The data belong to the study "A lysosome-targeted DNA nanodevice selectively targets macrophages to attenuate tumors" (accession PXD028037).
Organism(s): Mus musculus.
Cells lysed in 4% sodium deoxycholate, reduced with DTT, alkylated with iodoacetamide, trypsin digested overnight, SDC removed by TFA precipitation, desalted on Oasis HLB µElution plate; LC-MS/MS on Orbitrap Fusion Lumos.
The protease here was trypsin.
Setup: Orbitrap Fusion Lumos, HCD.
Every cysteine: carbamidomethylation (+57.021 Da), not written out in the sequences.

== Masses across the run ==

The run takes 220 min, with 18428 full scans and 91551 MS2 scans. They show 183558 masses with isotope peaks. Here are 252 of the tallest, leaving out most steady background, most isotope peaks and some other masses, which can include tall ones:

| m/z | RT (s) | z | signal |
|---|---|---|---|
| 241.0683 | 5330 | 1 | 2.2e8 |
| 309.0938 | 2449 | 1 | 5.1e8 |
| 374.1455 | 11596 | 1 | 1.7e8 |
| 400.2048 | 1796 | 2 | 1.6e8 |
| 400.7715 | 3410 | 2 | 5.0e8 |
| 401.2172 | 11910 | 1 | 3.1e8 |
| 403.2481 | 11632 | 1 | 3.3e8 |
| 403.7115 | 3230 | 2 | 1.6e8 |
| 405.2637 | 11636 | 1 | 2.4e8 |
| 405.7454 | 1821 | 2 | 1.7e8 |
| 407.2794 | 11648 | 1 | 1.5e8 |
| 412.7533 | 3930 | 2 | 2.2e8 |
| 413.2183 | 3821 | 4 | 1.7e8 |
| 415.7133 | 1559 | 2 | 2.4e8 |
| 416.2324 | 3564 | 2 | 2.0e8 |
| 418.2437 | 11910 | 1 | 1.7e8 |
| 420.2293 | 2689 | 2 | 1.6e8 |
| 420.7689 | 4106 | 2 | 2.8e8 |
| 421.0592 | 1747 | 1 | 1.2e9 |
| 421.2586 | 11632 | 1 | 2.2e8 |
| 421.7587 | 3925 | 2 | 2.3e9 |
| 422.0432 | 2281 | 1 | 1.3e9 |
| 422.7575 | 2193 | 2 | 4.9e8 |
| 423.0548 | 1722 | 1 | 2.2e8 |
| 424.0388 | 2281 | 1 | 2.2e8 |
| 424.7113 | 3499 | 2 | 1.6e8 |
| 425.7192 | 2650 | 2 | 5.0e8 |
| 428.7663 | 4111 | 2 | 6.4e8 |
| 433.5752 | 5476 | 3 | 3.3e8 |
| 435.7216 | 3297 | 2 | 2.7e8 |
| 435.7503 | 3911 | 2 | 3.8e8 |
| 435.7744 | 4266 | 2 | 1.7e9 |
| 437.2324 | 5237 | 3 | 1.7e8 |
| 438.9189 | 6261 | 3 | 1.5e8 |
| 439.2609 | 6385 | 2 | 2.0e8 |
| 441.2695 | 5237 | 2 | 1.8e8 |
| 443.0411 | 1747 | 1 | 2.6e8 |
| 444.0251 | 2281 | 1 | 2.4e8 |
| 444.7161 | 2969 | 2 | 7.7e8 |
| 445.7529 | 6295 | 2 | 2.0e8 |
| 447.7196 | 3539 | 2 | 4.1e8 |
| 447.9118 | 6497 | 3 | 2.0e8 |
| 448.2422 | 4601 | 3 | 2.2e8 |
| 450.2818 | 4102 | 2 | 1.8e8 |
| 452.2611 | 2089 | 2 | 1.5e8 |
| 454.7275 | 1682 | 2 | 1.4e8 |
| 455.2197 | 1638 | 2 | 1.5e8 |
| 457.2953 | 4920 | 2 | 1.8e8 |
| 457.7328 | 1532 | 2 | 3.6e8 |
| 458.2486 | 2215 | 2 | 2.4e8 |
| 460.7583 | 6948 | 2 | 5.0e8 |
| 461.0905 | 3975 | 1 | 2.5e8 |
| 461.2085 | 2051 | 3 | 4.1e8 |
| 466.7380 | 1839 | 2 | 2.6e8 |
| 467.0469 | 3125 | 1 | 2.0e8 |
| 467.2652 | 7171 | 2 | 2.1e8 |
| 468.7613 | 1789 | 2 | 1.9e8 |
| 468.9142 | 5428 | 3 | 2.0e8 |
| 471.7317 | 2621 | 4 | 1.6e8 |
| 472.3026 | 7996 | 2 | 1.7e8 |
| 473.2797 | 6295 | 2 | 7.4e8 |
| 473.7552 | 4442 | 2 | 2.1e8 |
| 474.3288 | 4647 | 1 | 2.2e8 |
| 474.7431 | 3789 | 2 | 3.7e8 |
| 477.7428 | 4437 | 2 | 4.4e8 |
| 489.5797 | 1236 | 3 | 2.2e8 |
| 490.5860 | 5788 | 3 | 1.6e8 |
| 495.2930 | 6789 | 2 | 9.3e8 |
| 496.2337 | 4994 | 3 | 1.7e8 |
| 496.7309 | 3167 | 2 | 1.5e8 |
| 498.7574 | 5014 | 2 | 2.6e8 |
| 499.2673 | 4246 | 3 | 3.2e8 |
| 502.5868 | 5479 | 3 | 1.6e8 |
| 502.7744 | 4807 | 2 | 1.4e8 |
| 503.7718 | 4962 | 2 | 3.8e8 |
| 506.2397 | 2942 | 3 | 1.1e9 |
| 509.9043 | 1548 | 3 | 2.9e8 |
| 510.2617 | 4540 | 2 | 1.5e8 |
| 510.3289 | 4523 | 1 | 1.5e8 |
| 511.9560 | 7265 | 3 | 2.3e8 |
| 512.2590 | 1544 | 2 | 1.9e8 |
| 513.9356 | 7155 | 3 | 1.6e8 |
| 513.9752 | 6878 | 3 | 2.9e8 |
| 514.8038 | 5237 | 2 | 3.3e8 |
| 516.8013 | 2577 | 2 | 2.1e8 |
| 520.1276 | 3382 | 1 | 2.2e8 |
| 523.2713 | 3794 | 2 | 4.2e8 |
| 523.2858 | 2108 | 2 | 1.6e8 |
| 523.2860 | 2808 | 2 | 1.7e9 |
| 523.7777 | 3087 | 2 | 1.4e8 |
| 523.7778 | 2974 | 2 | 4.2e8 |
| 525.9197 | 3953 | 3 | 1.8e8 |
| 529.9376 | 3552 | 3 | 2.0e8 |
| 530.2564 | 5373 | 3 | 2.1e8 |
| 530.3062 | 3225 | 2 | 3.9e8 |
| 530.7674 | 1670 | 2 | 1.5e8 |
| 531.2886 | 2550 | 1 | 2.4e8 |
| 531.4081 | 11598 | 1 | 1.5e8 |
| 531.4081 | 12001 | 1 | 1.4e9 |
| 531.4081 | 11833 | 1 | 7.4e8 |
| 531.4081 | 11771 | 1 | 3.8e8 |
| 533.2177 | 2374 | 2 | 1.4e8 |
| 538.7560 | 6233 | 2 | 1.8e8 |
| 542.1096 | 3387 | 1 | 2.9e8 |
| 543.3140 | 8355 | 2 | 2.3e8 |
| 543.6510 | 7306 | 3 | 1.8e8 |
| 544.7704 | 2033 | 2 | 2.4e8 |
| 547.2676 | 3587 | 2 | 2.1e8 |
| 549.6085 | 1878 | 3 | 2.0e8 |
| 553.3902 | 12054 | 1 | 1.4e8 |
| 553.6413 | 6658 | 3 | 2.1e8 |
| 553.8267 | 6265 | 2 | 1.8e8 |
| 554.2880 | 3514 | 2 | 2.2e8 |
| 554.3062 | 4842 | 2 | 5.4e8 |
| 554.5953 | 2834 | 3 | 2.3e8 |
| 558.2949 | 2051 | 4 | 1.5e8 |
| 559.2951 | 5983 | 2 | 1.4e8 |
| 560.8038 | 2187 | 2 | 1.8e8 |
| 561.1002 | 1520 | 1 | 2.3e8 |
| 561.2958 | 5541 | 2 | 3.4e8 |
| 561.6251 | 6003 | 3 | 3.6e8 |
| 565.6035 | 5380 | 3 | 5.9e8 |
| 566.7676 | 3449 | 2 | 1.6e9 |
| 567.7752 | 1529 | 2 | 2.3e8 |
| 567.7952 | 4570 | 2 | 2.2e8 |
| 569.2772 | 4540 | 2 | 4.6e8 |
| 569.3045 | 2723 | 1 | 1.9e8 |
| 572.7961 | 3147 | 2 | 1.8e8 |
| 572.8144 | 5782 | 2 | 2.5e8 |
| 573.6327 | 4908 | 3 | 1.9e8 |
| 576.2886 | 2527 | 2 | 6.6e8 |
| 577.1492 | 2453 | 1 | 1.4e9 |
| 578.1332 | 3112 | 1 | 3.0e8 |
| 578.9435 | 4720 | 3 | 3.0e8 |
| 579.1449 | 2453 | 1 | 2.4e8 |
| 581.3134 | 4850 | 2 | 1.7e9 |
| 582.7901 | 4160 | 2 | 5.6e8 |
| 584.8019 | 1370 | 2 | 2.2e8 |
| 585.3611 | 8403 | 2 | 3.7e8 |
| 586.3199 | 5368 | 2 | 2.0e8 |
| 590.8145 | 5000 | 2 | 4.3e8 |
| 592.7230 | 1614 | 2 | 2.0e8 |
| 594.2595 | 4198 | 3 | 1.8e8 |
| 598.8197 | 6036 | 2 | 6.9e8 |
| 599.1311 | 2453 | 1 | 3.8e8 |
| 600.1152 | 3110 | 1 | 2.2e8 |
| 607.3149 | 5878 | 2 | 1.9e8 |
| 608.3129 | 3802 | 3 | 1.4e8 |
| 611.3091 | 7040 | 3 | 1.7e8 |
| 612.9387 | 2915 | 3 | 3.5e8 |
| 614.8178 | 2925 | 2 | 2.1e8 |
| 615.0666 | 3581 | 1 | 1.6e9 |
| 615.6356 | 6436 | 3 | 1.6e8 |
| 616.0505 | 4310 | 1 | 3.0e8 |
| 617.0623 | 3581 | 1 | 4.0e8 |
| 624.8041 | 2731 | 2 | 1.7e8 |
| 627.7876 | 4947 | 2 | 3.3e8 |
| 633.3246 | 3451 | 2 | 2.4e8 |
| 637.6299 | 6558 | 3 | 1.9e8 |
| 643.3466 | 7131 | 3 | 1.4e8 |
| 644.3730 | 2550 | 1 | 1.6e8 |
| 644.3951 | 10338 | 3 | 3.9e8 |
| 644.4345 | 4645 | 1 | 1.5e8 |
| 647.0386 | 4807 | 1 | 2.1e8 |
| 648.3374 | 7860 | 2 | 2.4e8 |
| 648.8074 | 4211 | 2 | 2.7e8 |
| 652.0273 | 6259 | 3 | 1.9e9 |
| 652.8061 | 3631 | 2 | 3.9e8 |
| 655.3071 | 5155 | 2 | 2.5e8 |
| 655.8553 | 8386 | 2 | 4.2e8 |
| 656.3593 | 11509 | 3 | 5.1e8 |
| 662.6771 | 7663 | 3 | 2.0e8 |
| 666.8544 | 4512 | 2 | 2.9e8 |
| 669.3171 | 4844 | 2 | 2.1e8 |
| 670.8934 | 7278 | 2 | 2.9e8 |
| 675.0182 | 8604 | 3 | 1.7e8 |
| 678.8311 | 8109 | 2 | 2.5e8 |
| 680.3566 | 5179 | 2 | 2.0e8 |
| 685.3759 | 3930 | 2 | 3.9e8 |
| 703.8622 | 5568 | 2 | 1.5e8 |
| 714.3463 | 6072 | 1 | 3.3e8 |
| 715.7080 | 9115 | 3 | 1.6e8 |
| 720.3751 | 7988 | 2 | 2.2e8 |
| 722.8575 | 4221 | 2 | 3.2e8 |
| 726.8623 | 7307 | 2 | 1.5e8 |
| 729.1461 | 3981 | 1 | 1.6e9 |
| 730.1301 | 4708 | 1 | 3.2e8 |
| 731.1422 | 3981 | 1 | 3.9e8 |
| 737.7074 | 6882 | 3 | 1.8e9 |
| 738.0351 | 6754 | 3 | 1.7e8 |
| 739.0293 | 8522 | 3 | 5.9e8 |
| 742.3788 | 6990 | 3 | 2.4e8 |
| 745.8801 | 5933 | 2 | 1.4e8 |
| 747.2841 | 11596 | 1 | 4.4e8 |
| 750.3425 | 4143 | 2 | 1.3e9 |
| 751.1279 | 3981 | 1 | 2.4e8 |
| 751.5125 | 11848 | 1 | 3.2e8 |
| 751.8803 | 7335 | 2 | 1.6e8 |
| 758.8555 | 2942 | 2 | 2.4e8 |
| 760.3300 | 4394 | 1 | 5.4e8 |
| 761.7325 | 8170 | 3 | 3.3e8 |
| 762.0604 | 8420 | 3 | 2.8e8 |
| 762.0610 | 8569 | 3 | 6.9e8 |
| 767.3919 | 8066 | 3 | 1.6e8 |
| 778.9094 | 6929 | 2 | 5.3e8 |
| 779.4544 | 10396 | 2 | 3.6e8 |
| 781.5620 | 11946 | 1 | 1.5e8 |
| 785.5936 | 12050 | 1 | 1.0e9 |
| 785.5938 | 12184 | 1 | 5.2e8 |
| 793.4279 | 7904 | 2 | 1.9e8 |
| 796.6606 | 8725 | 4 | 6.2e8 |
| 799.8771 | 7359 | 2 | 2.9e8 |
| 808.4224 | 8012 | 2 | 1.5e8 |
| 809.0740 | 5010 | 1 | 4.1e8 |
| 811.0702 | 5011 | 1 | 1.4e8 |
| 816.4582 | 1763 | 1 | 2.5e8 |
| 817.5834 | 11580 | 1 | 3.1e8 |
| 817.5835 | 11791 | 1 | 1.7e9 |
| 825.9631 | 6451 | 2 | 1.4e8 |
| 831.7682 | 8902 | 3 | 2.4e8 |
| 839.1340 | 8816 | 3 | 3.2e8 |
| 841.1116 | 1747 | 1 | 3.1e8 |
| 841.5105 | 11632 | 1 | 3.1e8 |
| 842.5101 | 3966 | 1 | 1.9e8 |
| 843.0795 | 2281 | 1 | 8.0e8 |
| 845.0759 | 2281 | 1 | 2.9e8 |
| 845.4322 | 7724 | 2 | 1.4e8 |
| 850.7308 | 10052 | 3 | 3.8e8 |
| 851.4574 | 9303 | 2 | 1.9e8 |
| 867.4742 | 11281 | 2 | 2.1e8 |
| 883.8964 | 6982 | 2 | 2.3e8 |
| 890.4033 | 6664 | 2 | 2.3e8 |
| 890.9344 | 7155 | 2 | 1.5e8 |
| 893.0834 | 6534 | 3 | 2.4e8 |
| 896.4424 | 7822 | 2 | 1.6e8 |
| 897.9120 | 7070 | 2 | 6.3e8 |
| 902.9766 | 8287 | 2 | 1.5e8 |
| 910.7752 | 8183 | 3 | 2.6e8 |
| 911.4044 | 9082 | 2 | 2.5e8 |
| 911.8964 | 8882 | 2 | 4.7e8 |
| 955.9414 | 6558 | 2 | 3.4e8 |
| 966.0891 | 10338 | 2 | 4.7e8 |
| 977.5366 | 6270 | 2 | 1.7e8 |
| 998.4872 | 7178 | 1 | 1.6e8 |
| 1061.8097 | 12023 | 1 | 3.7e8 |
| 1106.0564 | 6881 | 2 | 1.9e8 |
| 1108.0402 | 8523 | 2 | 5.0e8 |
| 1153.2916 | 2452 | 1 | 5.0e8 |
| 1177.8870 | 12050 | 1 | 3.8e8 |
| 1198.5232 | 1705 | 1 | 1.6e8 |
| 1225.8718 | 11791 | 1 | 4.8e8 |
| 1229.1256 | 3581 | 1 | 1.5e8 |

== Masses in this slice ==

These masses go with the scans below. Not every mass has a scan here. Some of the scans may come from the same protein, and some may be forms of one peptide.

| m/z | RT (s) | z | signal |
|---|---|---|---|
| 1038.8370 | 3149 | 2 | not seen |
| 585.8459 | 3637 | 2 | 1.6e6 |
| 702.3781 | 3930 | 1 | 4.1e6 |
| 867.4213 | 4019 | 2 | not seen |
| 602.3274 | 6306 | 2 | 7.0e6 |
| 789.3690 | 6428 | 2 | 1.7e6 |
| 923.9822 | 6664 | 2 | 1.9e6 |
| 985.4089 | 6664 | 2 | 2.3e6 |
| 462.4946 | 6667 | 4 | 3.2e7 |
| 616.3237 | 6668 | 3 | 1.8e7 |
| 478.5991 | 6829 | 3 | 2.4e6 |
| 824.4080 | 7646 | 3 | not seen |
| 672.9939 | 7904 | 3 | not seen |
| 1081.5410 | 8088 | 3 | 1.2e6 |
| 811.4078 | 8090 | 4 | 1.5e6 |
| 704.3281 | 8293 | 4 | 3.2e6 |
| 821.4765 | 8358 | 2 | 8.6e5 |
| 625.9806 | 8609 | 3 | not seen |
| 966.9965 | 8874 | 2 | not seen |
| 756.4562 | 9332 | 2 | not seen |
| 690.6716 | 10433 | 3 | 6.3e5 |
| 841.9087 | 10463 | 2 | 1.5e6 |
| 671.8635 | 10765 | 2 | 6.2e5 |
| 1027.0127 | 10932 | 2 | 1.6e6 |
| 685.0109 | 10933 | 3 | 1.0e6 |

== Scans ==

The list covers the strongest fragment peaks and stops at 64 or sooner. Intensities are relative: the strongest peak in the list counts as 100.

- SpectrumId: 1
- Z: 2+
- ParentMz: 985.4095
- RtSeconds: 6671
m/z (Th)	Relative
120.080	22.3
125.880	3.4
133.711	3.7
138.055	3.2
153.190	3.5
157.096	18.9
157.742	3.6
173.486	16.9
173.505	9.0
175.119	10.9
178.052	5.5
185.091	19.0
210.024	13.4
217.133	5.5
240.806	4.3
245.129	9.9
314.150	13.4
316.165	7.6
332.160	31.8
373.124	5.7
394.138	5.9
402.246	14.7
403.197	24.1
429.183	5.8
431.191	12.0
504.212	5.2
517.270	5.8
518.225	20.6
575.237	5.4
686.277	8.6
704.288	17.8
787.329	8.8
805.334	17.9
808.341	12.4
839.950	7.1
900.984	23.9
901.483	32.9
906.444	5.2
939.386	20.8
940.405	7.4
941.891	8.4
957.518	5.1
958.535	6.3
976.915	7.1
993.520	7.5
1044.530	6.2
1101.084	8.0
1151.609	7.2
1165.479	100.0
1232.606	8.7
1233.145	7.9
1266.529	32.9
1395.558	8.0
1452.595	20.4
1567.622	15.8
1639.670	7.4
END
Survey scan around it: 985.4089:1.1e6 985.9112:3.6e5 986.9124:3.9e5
Top candidate: SPFADGETPEMCMDNIR
Certainty: 0.99
Labelled peaks: 175.119 y1 +R, 402.246 y3 +NI, 517.270 y4 +D, 808.341 y6 +CM, 939.386 y7 +M, 1165.479 y9 +PE, 1266.529 y10 +T, 1395.558 y11 +E, 1452.595 y12 +G, 1567.622 y13 +D, 941.891 y16++ +PFA, 185.091 b2 +SP, 332.160 b3 +F, 403.197 b4 +A, 518.225 b5 +D, 704.288 b7 +GE, 805.334 b8 +T, 314.150 b3-H2O, 686.277 b7-H2O, 787.329 b8-H2O, 157.096 a2, 217.133 PF-CO internal, 245.129 PF internal, 316.165 PFA internal, 431.191 PFAD internal, 120.080 immonium F

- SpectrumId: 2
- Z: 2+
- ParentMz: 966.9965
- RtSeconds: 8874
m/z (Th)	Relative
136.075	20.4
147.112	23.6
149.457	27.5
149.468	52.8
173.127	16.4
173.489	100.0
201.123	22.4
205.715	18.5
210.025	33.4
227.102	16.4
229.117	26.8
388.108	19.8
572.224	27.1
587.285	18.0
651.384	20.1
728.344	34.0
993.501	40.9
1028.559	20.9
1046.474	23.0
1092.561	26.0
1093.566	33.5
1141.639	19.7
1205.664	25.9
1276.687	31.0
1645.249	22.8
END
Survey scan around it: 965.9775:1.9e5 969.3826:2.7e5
Top candidate: DLADELALVDVM[+15.9949]EDKLK
Certainty: 0.90
Labelled peaks: 147.112 y1 +K, 993.501 y8, 1092.561 y9 +V, 1205.664 y10 +L, 1276.687 y11 +A, 229.117 b2 +DL, 728.344 b7, 1028.559 y9-CH4SO, 1141.639 y10-CH4SO, 201.123 a2, 1093.566 y9 M+1

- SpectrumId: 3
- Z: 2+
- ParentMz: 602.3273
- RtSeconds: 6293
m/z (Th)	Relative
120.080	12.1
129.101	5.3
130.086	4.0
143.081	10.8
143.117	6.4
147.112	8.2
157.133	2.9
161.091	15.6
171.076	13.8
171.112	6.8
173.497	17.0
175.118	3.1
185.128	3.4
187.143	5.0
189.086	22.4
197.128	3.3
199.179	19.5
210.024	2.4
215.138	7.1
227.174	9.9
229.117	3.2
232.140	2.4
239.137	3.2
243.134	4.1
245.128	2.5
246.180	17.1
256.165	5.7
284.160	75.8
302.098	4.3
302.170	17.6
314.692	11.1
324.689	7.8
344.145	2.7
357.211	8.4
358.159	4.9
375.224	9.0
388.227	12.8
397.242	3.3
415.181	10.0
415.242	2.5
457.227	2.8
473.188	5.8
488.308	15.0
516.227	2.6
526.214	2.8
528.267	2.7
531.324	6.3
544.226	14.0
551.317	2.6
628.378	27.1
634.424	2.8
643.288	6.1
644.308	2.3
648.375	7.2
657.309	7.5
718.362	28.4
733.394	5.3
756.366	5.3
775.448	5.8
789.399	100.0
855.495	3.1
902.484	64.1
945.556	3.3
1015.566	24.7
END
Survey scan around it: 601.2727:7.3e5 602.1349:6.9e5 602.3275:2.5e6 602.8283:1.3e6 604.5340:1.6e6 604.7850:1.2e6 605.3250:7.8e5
Top candidate: STLLADDLEVK
Certainty: 0.99
Labelled peaks: 147.112 y1 +K, 246.180 y2 +V, 375.224 y3 +E, 488.308 y4 +L, 718.362 y6 +DD, 789.399 y7 +A, 902.484 y8 +L, 1015.566 y9 +L, 189.086 b2 +ST, 302.170 b3 +L, 129.101 y1-H2O, 130.086 y1-NH3, 357.211 y3-H2O, 171.076 b2-H2O, 284.160 b3-H2O, 397.242 b4-H2O, 161.091 a2, 157.133 LA-CO internal, 185.128 LA internal, 187.143 TL-CO internal, 197.128 TL-H2O internal, 199.179 LL-CO internal, 215.138 TL internal, 227.174 LL internal, 229.117 DL internal, 243.134 LE internal, 302.098 ADD internal, 344.145 DDL internal, 358.159 DLE internal, 415.181 LADD internal, 457.227 DLEV internal, 473.188 DDLE internal

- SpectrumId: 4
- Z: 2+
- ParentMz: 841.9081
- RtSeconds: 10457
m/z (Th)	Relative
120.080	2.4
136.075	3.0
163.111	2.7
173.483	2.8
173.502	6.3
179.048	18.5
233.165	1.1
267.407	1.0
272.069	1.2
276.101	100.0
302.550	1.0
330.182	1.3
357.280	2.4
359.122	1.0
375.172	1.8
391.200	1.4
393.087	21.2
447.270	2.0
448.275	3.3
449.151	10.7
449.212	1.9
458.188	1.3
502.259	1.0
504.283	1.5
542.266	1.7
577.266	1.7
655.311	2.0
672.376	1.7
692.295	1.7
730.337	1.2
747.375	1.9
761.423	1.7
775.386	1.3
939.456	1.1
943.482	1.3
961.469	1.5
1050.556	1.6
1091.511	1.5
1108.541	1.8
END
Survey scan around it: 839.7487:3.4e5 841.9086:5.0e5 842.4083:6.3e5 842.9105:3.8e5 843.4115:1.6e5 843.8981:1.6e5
Top candidate: GLYGINEDVFLSVPC
Certainty: 0.99
Labelled peaks: 179.048 y1 +C, 276.101 y2 +P, 375.172 y3 +V, 391.200 b4, 504.283 b5 +I, 747.375 b7 +NE, 961.469 b9 +DV, 1108.541 b10 +F, 730.337 b7-NH3, 1091.511 b10-NH3, 359.122 NED internal, 458.188 NEDV internal, 120.080 immonium F, 136.075 immonium Y

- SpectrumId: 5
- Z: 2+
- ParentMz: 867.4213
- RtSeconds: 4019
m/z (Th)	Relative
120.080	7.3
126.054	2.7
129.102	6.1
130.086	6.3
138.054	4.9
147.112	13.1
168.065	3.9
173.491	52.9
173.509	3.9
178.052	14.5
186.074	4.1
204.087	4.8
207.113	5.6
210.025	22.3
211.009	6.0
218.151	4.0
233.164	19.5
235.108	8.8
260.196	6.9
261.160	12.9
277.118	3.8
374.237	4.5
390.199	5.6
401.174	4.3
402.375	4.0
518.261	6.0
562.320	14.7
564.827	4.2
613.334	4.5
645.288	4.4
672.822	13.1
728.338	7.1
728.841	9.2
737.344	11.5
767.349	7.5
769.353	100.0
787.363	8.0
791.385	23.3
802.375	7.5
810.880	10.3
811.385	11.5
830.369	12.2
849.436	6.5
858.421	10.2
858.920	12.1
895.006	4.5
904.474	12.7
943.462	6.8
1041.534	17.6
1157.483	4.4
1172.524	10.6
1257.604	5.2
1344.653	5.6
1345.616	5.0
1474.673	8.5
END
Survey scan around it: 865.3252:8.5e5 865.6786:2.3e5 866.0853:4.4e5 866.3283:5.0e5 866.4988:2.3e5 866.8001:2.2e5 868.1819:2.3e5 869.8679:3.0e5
Top candidate: LFESSEHINDTSNLK
Certainty: 0.99
Labelled peaks: 147.112 y1 +K, 260.196 y2 +L, 374.237 y3 +N, 562.320 y5 +TS, 791.385 y7 +ND, 904.474 y8 +I, 1041.534 y9 +H, 1257.604 y11 +SE, 1344.653 y12 +S, 672.822 y12++, 737.344 y13++ +E, 810.880 y14++ +F, 261.160 b2 +LF, 390.199 b3 +E, 830.369 b7, 943.462 b8 +I, 1172.524 b10 +ND, 129.102 y1-H2O, 130.086 y1-NH3, 728.338 y13-H2O++, 728.841 y13-NH3++, 802.375 y14-NH3++, 233.164 a2, 858.421 precursor-H2O++, 277.118 FE internal, 120.080 immonium F, 811.385 y14++ M+1, 858.920 precursor-H2O++ M+1

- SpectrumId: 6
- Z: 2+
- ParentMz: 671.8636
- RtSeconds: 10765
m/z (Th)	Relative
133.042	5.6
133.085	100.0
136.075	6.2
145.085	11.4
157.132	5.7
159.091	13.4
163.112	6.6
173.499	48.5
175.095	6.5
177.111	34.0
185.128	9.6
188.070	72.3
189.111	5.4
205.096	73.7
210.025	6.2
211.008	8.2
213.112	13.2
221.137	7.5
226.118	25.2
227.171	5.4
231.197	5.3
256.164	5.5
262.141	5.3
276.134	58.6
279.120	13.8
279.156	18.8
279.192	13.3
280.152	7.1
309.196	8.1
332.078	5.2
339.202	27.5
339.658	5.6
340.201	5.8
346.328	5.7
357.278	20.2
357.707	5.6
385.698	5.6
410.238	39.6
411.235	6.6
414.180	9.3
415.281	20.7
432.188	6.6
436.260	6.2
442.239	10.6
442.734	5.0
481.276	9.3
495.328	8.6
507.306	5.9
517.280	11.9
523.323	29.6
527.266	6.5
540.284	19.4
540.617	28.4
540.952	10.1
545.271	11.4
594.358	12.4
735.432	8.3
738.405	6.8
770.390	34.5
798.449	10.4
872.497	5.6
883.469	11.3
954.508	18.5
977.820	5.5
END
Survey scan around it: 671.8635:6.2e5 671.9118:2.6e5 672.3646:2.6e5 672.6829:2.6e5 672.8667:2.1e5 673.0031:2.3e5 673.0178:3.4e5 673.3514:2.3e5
Top candidate: LGCTLPQLAIAW
Certainty: 0.99
Labelled peaks: 205.096 y1 +W, 276.134 y2 +A, 798.449 y7, 432.188 b4, 545.271 b5 +L, 770.390 b7 +PQ, 883.469 b8 +L, 954.508 b9 +A, 414.180 b4-H2O, 527.266 b5-H2O, 517.280 a5, 256.164 AIA internal, 339.202 LPQ internal, 410.238 PQLA internal, 523.323 PQLAI internal, 594.358 PQLAIA internal, 133.042 immonium C(cam), 159.091 immonium W

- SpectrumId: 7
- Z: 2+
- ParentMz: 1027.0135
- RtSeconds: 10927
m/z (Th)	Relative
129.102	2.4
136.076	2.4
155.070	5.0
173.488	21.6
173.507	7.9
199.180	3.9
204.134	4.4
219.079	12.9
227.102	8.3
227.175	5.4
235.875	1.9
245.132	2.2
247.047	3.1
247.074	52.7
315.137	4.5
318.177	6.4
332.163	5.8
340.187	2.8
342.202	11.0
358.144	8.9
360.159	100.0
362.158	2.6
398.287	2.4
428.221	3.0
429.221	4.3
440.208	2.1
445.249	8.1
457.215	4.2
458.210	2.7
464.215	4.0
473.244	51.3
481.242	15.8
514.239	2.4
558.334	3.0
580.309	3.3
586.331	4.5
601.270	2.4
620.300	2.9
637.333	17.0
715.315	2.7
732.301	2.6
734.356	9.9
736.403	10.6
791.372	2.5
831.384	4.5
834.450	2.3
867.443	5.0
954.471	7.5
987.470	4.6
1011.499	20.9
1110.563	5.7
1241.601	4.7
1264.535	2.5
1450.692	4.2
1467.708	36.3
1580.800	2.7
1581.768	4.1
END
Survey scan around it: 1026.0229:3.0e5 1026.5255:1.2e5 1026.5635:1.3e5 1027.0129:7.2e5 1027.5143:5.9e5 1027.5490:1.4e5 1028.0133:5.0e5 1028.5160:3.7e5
Top candidate: DMIILPEMVGSMVGVYNGK
Certainty: 0.99
Labelled peaks: 204.134 y2 +GK, 318.177 y3 +N, 481.242 y4 +Y, 580.309 y5 +V, 637.333 y6 +G, 736.403 y7 +V, 867.443 y8 +M, 954.471 y9 +S, 1011.499 y10 +G, 1110.563 y11 +V, 1241.601 y12 +M, 1467.708 y14 +PE, 734.356 y14++, 1580.800 y15 +L, 247.074 b2 +DM, 360.159 b3 +I, 473.244 b4 +I, 586.331 b5 +L, 129.102 y1-H2O, 464.215 y4-NH3, 620.300 y6-NH3, 1450.692 y14-NH3, 219.079 a2, 332.163 a3, 445.249 a4, 558.334 a5, 199.180 II-CO internal, 227.102 PE internal, 227.175 II internal, 245.132 MI internal, 340.187 LPE internal, 358.144 PEM internal, 457.215 PEMV internal, 601.270 PEMVGS internal, 136.076 immonium Y

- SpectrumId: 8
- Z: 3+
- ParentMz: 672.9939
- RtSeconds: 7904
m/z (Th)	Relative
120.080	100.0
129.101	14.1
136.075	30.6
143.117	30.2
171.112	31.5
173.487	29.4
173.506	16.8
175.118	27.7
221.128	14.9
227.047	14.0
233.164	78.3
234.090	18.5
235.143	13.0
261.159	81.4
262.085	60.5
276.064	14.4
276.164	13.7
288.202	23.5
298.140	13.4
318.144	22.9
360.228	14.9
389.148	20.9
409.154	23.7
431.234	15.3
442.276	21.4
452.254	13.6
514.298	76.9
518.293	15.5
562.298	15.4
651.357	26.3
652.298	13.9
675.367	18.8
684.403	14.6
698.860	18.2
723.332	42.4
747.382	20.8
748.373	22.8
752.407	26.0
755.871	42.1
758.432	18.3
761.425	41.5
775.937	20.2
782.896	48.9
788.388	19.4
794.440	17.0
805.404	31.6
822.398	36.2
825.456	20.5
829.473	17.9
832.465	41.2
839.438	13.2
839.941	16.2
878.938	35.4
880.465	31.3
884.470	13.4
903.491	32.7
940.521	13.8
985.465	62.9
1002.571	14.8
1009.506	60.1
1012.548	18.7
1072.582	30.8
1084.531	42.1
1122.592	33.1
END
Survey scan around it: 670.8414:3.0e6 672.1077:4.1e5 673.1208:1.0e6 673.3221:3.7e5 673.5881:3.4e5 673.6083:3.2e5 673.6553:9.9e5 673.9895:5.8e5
Top candidate: NAVNMQETYTAYLIETR
Certainty: 0.90
Labelled peaks: 175.118 y1 +R, 276.164 y2 +T, 518.293 y4 +IE, 794.440 y6 +YL, 136.075 immonium Y
Probable second peptide in the scan: TCFVDCLIEQTHPEIR, charge 3, m/z 673.32; its peaks: 262.085 b2, 288.202 y2, 409.154 b3, 514.298 y4, 651.357 y5, 752.407 y6, 880.465 y7, 1009.506 y8, 1122.592 y9

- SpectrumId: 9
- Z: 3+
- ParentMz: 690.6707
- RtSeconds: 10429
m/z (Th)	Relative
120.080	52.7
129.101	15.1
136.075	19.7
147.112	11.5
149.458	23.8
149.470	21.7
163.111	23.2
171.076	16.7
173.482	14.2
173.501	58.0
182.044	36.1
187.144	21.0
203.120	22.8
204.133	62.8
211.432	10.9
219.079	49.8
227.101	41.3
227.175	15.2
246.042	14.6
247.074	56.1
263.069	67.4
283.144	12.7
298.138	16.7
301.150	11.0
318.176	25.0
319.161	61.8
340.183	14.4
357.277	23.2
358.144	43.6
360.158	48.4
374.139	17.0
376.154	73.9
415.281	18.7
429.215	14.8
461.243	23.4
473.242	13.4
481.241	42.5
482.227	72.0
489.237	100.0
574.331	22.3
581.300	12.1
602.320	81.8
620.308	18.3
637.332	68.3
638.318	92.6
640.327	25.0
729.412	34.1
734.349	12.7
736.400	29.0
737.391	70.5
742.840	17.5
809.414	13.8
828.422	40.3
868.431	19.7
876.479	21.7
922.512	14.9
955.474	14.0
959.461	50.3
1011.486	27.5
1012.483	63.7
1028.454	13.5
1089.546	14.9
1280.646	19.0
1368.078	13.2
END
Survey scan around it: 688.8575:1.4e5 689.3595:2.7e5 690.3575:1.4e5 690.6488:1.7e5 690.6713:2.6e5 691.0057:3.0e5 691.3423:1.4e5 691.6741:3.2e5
Top candidate: DM[+15.9949]IILPEMVGSMVGVYN[+0.9840]GK
Certainty: 0.95
Labelled peaks: 147.112 y1 +K, 204.133 y2 +G, 319.161 y3 +N[+0.9840], 482.227 y4 +Y, 581.300 y5 +V, 638.318 y6 +G, 737.391 y7 +V, 868.431 y8 +M, 955.474 y9 +S, 1012.483 y10 +G, 263.069 b2 +DM[+15.9949], 376.154 b3 +I, 489.237 b4 +I, 602.320 b5 +L, 828.422 b7 +PE, 959.461 b8 +M, 129.101 y1-H2O, 301.150 y3-H2O, 358.144 b3-H2O, 461.243 a4, 574.331 a5, 219.079 SM internal, 227.101 PE internal, 227.175 II internal, 360.158 EMV internal, 136.075 immonium Y

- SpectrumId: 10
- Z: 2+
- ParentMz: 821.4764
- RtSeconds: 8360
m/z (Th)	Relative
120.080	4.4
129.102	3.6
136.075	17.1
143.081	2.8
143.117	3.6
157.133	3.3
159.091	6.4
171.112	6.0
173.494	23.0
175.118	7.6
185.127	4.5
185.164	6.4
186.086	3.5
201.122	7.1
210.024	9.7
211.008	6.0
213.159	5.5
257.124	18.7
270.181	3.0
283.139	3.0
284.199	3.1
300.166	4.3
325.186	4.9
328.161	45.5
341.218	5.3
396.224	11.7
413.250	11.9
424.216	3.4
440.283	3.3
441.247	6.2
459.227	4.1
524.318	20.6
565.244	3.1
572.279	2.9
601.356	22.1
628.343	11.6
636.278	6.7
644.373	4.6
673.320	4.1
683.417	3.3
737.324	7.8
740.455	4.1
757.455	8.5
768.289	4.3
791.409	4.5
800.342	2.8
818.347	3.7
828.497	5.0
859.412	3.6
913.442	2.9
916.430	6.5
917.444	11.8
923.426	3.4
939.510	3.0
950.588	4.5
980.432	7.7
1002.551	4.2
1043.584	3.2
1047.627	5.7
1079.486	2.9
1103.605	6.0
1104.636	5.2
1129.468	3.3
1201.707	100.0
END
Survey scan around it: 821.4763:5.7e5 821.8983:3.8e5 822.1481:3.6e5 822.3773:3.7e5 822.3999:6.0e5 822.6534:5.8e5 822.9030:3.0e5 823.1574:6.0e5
Top candidate: AGQAIPGPPLGPILGQR
Certainty: 0.99
Labelled peaks: 175.118 y1 +R, 683.417 y6, 740.455 y7 +G, 950.588 y9 +PL, 1047.627 y10 +P, 524.318 y10++, 1104.636 y11 +G, 1201.707 y12 +P, 601.356 y12++, 757.455 y15++ +QAI, 257.124 b3 +AGQ, 328.161 b4 +A, 441.247 b5 +I, 424.216 b5-NH3, 300.166 a4, 413.250 a5, 143.117 LG-CO internal, 157.133 AI-CO internal, 171.112 LG internal, 185.127 AI internal, 186.086 GQ internal, 284.199 ILG internal

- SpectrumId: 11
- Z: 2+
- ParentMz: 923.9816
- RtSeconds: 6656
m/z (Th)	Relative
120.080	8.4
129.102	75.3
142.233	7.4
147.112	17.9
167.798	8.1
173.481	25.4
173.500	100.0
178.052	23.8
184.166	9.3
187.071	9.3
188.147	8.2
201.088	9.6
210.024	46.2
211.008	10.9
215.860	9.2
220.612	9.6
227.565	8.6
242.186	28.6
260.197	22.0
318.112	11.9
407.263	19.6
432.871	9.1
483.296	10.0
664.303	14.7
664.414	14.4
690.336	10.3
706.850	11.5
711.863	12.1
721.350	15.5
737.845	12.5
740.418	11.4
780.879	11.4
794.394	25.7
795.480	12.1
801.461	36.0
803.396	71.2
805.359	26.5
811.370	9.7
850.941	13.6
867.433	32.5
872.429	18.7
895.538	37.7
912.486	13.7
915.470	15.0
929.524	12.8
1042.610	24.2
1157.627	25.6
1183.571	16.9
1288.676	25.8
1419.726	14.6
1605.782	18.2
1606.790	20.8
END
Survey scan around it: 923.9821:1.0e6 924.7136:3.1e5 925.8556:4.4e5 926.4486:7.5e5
Top candidate: LKGEMMDLQHGSLFLK
Certainty: 0.99
Labelled peaks: 147.112 y1 +K, 260.197 y2 +L, 407.263 y3 +F, 664.414 y6 +GSL, 801.461 y7 +H, 929.524 y8 +Q, 1042.610 y9 +L, 1157.627 y10 +D, 1288.676 y11 +M, 1419.726 y12 +M, 1605.782 y14 +GE, 803.396 y14++, 867.433 y15++ +K, 242.186 b2 +LK, 690.336 b6, 805.359 b7 +D, 1183.571 b10 +LQH, 664.303 b12++ +GS, 794.394 b14++ +LF, 850.941 b15++ +L, 129.102 y1-H2O, 912.486 y8-NH3, 915.470 precursor-NH3++, 187.071 GE internal, 318.112 GEM internal, 120.080 immonium F, 1606.790 y14 M+1

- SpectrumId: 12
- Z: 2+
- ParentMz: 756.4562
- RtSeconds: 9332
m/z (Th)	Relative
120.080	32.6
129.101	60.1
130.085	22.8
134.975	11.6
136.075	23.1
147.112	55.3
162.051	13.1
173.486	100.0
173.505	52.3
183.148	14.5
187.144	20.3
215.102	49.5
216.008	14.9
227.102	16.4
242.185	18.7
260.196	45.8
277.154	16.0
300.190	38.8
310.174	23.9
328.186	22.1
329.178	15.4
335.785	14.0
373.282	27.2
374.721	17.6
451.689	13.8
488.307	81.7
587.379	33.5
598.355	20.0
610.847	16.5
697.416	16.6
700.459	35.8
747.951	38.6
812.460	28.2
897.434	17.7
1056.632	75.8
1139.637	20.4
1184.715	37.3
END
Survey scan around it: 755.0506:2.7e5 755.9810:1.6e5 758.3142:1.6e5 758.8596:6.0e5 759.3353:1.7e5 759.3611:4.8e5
Top candidate: [+42.0106]-ATLKDQLIVDLLK
Certainty: 0.99
Labelled peaks: 147.112 y1 +K, 260.196 y2 +L, 373.282 y3 +L, 488.307 y4 +D, 587.379 y5 +V, 700.459 y6 +I, 1056.632 y9 +DQL, 1184.715 y10 +K, 215.102 b2 +[+42.0106]-AT, 328.186 b3 +L, 812.460 b7, 1139.637 b10 +IVD, 129.101 y1-H2O, 130.085 y1-NH3, 242.185 y2-H2O, 310.174 b3-H2O, 300.190 a3, 747.951 precursor-NH3++

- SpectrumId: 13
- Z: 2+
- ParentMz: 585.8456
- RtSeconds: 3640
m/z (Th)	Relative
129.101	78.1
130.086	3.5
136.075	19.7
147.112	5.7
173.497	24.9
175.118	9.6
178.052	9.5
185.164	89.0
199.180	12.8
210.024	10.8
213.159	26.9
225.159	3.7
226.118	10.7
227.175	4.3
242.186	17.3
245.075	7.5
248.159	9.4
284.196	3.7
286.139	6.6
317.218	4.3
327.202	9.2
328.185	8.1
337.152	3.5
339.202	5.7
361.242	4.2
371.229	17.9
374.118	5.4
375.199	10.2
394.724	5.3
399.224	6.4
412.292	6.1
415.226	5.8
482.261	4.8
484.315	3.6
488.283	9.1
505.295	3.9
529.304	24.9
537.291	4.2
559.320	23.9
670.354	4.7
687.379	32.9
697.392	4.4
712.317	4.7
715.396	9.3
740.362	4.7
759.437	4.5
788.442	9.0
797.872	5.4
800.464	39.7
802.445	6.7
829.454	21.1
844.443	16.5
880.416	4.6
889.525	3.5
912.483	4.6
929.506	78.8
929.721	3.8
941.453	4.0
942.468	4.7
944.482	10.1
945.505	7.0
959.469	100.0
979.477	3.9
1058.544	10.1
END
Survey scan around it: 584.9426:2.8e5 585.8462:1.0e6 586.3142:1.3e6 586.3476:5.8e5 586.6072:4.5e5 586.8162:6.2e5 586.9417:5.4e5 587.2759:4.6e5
Top candidate: LKELQAIAER
Certainty: 0.99
Labelled peaks: 175.118 y1 +R, 375.199 y3 +AE, 488.283 y4 +I, 559.320 y5 +A, 687.379 y6 +Q, 800.464 y7 +L, 929.506 y8 +E, 529.304 y9++ +K, 242.186 b2 +LK, 371.229 b3 +E, 484.315 b4 +L, 670.354 y6-NH3, 912.483 y8-NH3, 225.159 b2-NH3
Probable second peptide in the scan: LVDEEPQLTK, charge 2, m/z 586.31; its peaks: 147.112 y1, 213.159 b2, 248.159 y2, 328.185 b3, 361.242 y3, 715.396 y6, 844.443 y7, 959.469 y8, 1058.544 y9

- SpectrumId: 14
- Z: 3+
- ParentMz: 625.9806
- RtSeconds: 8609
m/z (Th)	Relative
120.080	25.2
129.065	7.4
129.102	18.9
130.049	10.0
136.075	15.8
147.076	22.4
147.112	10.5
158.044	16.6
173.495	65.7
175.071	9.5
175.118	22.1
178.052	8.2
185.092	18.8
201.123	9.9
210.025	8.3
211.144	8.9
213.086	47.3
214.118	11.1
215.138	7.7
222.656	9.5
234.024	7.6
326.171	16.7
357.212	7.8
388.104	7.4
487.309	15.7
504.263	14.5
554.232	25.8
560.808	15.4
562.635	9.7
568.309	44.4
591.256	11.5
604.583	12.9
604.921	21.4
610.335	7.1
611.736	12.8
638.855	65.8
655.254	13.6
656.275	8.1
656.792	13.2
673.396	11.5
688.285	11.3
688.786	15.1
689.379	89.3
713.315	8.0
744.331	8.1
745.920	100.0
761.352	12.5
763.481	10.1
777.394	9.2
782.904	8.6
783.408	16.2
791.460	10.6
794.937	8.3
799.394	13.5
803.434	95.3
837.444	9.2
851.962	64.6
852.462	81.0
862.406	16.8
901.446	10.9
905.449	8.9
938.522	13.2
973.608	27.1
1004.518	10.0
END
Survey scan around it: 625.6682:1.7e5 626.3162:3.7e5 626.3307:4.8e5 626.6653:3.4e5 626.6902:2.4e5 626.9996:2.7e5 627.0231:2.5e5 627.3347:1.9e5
Top candidate: DKIFYSFLTQEGNWK
Certainty: 0.90
Labelled peaks: 147.112 y1 +K, 504.263 y4 +GNW, 761.352 y6 +QE, 862.406 y7 +T, 357.212 b3 +DKI, 901.446 b7, 129.102 y1-H2O, 744.331 y6-NH3, 120.080 immonium F, 136.075 immonium Y

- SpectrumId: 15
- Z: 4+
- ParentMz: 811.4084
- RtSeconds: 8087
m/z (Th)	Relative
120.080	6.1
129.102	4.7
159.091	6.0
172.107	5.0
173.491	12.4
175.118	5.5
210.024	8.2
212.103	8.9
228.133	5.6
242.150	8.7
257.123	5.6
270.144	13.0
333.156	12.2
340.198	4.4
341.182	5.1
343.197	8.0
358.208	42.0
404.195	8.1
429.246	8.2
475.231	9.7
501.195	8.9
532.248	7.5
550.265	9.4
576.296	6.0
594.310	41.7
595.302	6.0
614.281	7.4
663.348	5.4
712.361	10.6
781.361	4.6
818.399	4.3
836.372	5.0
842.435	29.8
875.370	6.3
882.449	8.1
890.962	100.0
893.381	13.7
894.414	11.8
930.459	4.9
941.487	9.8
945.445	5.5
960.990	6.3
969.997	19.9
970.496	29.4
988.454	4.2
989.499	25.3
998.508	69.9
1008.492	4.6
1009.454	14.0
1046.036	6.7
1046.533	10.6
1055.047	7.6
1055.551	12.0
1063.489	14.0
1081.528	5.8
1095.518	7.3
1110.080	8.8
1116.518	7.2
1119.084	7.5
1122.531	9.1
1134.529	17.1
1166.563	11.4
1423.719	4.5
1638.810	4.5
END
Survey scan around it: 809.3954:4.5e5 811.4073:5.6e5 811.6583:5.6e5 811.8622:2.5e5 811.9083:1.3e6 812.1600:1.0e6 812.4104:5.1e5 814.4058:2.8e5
Top candidate: FGQAATMEGIGAIGGTPPAFNRPAPGAEFAPNK
Certainty: 0.99
Labelled peaks: 358.208 y3 +PNK, 429.246 y4 +A, 842.435 y16++, 890.962 y17++ +P, 594.310 y17+++, 941.487 y18++ +T, 969.997 y19++ +G, 998.508 y20++ +G, 1055.047 y21++ +I, 1119.084 y23++ +GA, 333.156 b3 +FGQ, 404.195 b4 +A, 475.231 b5 +A, 893.381 b9, 1063.489 b11 +IG, 1134.529 b12 +A, 129.102 y1-H2O, 340.198 y3-H2O, 341.182 y3-NH3, 1081.528 y11-NH3, 882.449 y17-NH3++, 960.990 y19-H2O++, 989.499 y20-H2O++, 1046.036 y21-H2O++, 1046.533 y21-NH3++, 1110.080 y23-H2O++, 875.370 b9-H2O, 988.454 b10-H2O, 1116.518 b12-H2O, 1638.810 b18-H2O, 212.103 PN internal, 228.133 GIG internal, 242.150 IGA internal, 257.123 GQA internal, 120.080 immonium F, 970.496 y19++ M+1, 1055.551 y21++ M+1

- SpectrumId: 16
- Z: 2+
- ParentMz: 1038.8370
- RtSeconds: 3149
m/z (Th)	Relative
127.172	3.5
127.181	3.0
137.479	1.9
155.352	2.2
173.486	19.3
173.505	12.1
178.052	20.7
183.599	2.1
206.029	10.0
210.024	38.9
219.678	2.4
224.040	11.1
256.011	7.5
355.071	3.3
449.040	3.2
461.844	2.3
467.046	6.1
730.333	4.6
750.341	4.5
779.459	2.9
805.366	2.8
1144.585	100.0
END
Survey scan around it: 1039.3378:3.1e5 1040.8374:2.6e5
Top candidate: no peptide assigned

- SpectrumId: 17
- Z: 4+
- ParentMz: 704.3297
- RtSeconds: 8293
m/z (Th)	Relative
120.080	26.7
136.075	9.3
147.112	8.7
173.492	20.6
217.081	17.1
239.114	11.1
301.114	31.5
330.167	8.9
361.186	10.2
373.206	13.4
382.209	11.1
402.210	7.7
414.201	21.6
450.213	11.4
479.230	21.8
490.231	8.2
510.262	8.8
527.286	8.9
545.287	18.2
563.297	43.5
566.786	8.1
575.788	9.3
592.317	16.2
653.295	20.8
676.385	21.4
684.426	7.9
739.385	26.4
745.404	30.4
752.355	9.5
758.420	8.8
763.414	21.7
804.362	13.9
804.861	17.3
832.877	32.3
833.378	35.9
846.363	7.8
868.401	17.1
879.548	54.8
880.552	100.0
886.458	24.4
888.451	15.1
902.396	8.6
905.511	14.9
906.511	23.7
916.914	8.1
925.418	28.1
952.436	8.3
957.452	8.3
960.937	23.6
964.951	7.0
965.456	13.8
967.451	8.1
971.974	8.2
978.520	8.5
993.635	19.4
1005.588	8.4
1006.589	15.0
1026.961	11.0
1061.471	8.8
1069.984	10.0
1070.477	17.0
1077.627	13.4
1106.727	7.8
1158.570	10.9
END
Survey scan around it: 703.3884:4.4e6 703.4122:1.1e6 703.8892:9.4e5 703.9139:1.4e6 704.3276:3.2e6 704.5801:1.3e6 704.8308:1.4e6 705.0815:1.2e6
Top candidate: KFIAVYFDYSCEGDVPCSLDLSTK
Certainty: 0.45
Also possible: anything else - 0.55
Labelled peaks: 147.112 y1 +K, 563.297 y5, 676.385 y6 +L, 763.414 y7 +S, 382.209 y7++, 545.287 y5-H2O, 745.404 y7-H2O, 373.206 y7-H2O++, 120.080 immonium F, 136.075 immonium Y

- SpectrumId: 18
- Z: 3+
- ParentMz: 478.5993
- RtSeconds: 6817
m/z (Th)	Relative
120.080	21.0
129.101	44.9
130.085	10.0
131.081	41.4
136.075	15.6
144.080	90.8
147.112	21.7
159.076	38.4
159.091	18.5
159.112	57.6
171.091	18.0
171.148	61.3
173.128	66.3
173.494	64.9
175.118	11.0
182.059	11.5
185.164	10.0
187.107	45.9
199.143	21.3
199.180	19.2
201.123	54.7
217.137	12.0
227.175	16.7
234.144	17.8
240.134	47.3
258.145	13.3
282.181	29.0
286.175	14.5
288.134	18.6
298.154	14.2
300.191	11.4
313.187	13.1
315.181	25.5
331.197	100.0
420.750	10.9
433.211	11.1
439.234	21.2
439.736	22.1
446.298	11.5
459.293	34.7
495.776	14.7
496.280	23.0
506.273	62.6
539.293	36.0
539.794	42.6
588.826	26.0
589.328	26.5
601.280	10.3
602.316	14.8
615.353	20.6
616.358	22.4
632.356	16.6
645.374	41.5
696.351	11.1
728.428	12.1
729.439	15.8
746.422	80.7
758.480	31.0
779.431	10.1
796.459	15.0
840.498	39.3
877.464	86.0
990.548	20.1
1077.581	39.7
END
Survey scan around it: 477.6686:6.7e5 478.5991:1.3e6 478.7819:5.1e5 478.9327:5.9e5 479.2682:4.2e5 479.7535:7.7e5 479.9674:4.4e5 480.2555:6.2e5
Top candidate: ASVVSLMTWKPSK
Certainty: 0.99
Labelled peaks: 147.112 y1 +K, 234.144 y2 +S, 331.197 y3 +P, 459.293 y4 +K, 645.374 y5 +W, 746.422 y6 +T, 877.464 y7 +M, 439.234 y7++, 990.548 y8 +L, 495.776 y8++, 1077.581 y9 +S, 539.293 y9++, 588.826 y10++ +V, 159.076 b2 +AS, 258.145 b3 +V, 129.101 y1-H2O, 130.085 y1-NH3, 313.187 y3-H2O, 240.134 b3-H2O, 131.081 a2, 282.181 VSL-H2O internal, 286.175 SVV internal, 300.191 VSL internal, 433.211 SLMT internal, 159.091 immonium W, 439.736 y7++ M+1, 539.794 y9++ M+1, 589.328 y10++ M+1

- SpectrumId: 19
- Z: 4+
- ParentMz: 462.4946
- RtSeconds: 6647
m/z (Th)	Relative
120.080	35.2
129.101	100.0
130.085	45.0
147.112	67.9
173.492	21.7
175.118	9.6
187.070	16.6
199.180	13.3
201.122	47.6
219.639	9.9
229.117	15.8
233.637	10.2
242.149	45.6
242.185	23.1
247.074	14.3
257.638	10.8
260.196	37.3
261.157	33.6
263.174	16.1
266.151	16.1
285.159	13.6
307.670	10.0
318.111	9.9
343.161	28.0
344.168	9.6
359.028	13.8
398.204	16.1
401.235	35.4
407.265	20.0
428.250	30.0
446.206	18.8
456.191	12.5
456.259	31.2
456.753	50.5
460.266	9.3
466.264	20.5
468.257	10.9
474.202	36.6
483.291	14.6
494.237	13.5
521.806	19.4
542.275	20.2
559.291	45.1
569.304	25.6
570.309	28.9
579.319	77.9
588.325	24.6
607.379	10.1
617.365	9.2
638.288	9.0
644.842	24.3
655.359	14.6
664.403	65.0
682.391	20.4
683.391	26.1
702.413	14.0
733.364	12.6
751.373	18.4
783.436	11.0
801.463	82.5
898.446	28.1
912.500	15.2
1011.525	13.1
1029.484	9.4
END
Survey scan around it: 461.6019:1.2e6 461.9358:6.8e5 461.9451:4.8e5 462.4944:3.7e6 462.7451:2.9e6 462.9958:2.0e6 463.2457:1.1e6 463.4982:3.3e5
Same neutral mass as scan 11, in a different charge state and at about the same time. Shared peaks include that scan's b2, y1, y2, y3, y6 and y7.
Top candidate: LKGEMMDLQHGSLFLK
Certainty: 0.99
Labelled peaks: 147.112 y1 +K, 260.196 y2 +L, 407.265 y3 +F, 607.379 y5 +SL, 664.403 y6 +G, 801.463 y7 +H, 401.235 y7++, 521.806 y9++ +LQ, 579.319 y10++ +D, 644.842 y11++ +M, 242.185 b2 +LK, 428.250 b4 +GE, 559.291 b5 +M, 129.101 y1-H2O, 130.085 y1-NH3, 912.500 y8-NH3, 456.259 y8-H2O++, 456.753 y8-NH3++, 570.309 y10-H2O++, 187.070 GE internal, 201.122 SL internal, 229.117 DL internal, 242.149 LQ internal, 247.074 MD internal, 318.111 GEM internal, 446.206 KGEM internal, 494.237 DLQH internal, 120.080 immonium F

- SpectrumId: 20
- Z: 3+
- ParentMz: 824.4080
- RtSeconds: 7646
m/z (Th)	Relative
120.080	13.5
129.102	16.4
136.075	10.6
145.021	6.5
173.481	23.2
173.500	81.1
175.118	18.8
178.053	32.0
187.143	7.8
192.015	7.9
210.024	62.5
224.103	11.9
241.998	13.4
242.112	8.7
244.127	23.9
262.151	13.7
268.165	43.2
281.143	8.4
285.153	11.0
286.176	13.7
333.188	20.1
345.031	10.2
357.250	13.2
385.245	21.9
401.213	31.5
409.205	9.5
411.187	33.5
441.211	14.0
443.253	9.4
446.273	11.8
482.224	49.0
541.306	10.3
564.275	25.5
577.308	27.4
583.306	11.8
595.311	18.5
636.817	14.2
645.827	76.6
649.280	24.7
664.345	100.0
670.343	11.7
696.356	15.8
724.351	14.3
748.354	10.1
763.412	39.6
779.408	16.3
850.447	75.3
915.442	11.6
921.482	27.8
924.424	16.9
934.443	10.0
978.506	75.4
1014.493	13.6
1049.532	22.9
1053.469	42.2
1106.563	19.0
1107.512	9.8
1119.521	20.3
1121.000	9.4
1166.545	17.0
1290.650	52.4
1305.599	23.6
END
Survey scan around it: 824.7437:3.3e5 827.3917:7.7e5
Top candidate: ATLVESSTSGFTPSGAGASVSMIASR
Certainty: 0.99
Labelled peaks: 175.118 y1 +R, 262.151 y2 +S, 333.188 y3 +A, 446.273 y4 +I, 577.308 y5 +M, 664.345 y6 +S, 763.412 y7 +V, 850.447 y8 +S, 921.482 y9 +A, 978.506 y10 +G, 1049.532 y11 +A, 1106.563 y12 +G, 1290.650 y14 +PS, 645.827 y14++, 696.356 y15++ +T, 286.176 b3 +ATL, 385.245 b4 +V, 636.817 y14-H2O++, 268.165 b3-H2O, 583.306 b6-H2O, 670.343 b7-H2O, 915.442 b10-H2O, 357.250 a4, 224.103 PSG-H2O internal, 242.112 PSG internal, 441.211 PSGAGA internal, 443.253 TLVE internal, 120.080 immonium F

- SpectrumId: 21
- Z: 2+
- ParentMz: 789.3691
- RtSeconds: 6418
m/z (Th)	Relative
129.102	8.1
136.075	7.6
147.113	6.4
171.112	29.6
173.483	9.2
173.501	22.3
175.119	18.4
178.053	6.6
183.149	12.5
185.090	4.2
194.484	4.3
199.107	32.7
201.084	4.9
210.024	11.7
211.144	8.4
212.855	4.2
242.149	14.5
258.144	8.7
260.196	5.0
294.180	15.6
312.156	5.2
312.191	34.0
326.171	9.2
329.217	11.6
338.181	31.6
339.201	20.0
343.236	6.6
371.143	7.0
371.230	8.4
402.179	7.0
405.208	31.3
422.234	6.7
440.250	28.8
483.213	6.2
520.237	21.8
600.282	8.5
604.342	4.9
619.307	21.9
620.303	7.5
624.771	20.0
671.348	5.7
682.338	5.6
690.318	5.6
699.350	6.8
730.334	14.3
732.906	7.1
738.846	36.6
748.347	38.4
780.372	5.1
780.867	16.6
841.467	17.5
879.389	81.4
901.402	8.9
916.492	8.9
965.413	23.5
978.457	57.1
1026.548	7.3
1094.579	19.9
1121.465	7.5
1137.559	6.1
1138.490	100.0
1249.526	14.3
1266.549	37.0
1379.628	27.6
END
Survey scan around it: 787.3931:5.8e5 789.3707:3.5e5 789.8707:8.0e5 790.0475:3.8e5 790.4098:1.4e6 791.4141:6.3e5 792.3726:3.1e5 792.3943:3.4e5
Top candidate: TPLQCVMEVDTER
Certainty: 0.99
Labelled peaks: 175.119 y1 +R, 405.208 y3 +TE, 520.237 y4 +D, 619.307 y5 +V, 748.347 y6 +E, 879.389 y7 +M, 978.457 y8 +V, 1138.490 y9 +C, 1266.549 y10 +Q, 1379.628 y11 +L, 690.318 y11++, 738.846 y12++ +P, 199.107 b2 +TP, 312.191 b3 +L, 440.250 b4 +Q, 600.282 b5 +C, 699.350 b6 +V, 730.334 y6-H2O, 1121.465 y9-NH3, 1249.526 y10-NH3, 624.771 y10-H2O++, 294.180 b3-H2O, 171.112 a2, 183.149 PL-CO internal, 211.144 PL internal, 242.149 LQ internal, 339.201 PLQ internal, 402.179 LQC internal

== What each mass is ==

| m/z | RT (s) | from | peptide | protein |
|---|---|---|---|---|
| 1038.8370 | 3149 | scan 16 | unknown | - |
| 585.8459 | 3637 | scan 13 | LKELQAIAER | Kcnab2 |
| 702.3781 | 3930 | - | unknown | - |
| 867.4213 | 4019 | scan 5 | LFESSEHINDTSNLK | Evi2b |
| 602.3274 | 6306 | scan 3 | STLLADDLEVK | Evi2b |
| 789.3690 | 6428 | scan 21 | TPLQCVMEVDTER | Abcf2 |
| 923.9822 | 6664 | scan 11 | LKGEMMDLQHGSLFLK | Ldha |
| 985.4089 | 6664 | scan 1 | SPFADGETPEMCMDNIR | Evi2b |
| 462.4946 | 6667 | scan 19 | LKGEMMDLQHGSLFLK | Ldha |
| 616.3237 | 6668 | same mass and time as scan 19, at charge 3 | LKGEMMDLQHGSLFLK | Ldha |
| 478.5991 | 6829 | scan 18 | ASVVSLMTWKPSK | Evi2b |
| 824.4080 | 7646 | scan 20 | ATLVESSTSGFTPSGAGASVSMIASR | Nasp |
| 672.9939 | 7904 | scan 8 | NAVNMQETYTAYLIETR | Snx4 |
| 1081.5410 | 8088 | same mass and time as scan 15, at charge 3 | FGQAATMEGIGAIGGTPPAFNRPAPGAEFAPNK | Nono |
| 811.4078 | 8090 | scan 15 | FGQAATMEGIGAIGGTPPAFNRPAPGAEFAPNK | Nono |
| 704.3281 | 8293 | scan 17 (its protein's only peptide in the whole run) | KFIAVYFDYSCEGDVPCSLDLSTK (only a guess) | Il17rd, if the peptide is right (rests on one peptide) |
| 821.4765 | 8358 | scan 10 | AGQAIPGPPLGPILGQR | Mrpl11 |
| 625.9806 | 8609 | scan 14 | DKIFYSFLTQEGNWK | Snx4 |
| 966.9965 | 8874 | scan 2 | DLADELALVDVM[+15.9949]EDKLK | Ldha |
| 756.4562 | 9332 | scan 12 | [+42.0106]-ATLKDQLIVDLLK | Ldha (or a close relative) |
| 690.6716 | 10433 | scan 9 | DM[+15.9949]IILPEMVGSMVGVYN[+0.9840]GK | Rps15 |
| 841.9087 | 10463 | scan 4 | GLYGINEDVFLSVPC | Ldha |
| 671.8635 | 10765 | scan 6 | LGCTLPQLAIAW | Kcnab2 |
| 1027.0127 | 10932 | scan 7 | DMIILPEMVGSMVGVYNGK | Rps15 |
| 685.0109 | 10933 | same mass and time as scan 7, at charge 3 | DMIILPEMVGSMVGVYNGK | Rps15 |

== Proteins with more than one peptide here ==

- Scans 1, 3, 5 and 18: 4 peptides of Protein EVI2B (Evi2b, Q8VD58). These scans cover residues 243-259 and 268-306 of its 444 residues.
- Scans 2, 4, 11, 12 and 19: 4 peptides of L-lactate dehydrogenase A chain (Ldha, P06151). These scans cover residues 2-14, 43-73 and 279-293 of its 332 residues. 1 of the peptides could also come from a close relative.
- Scans 6 and 13: 2 peptides of Voltage-gated potassium channel subunit beta-2 (Kcnab2, P62482). These scans cover residues 289-310 of its 367 residues.
- Scans 8 and 14: 2 peptides of Sorting nexin-4 (Snx4, Q91YJ2). These scans cover residues 72-88 and 174-188 of its 450 residues.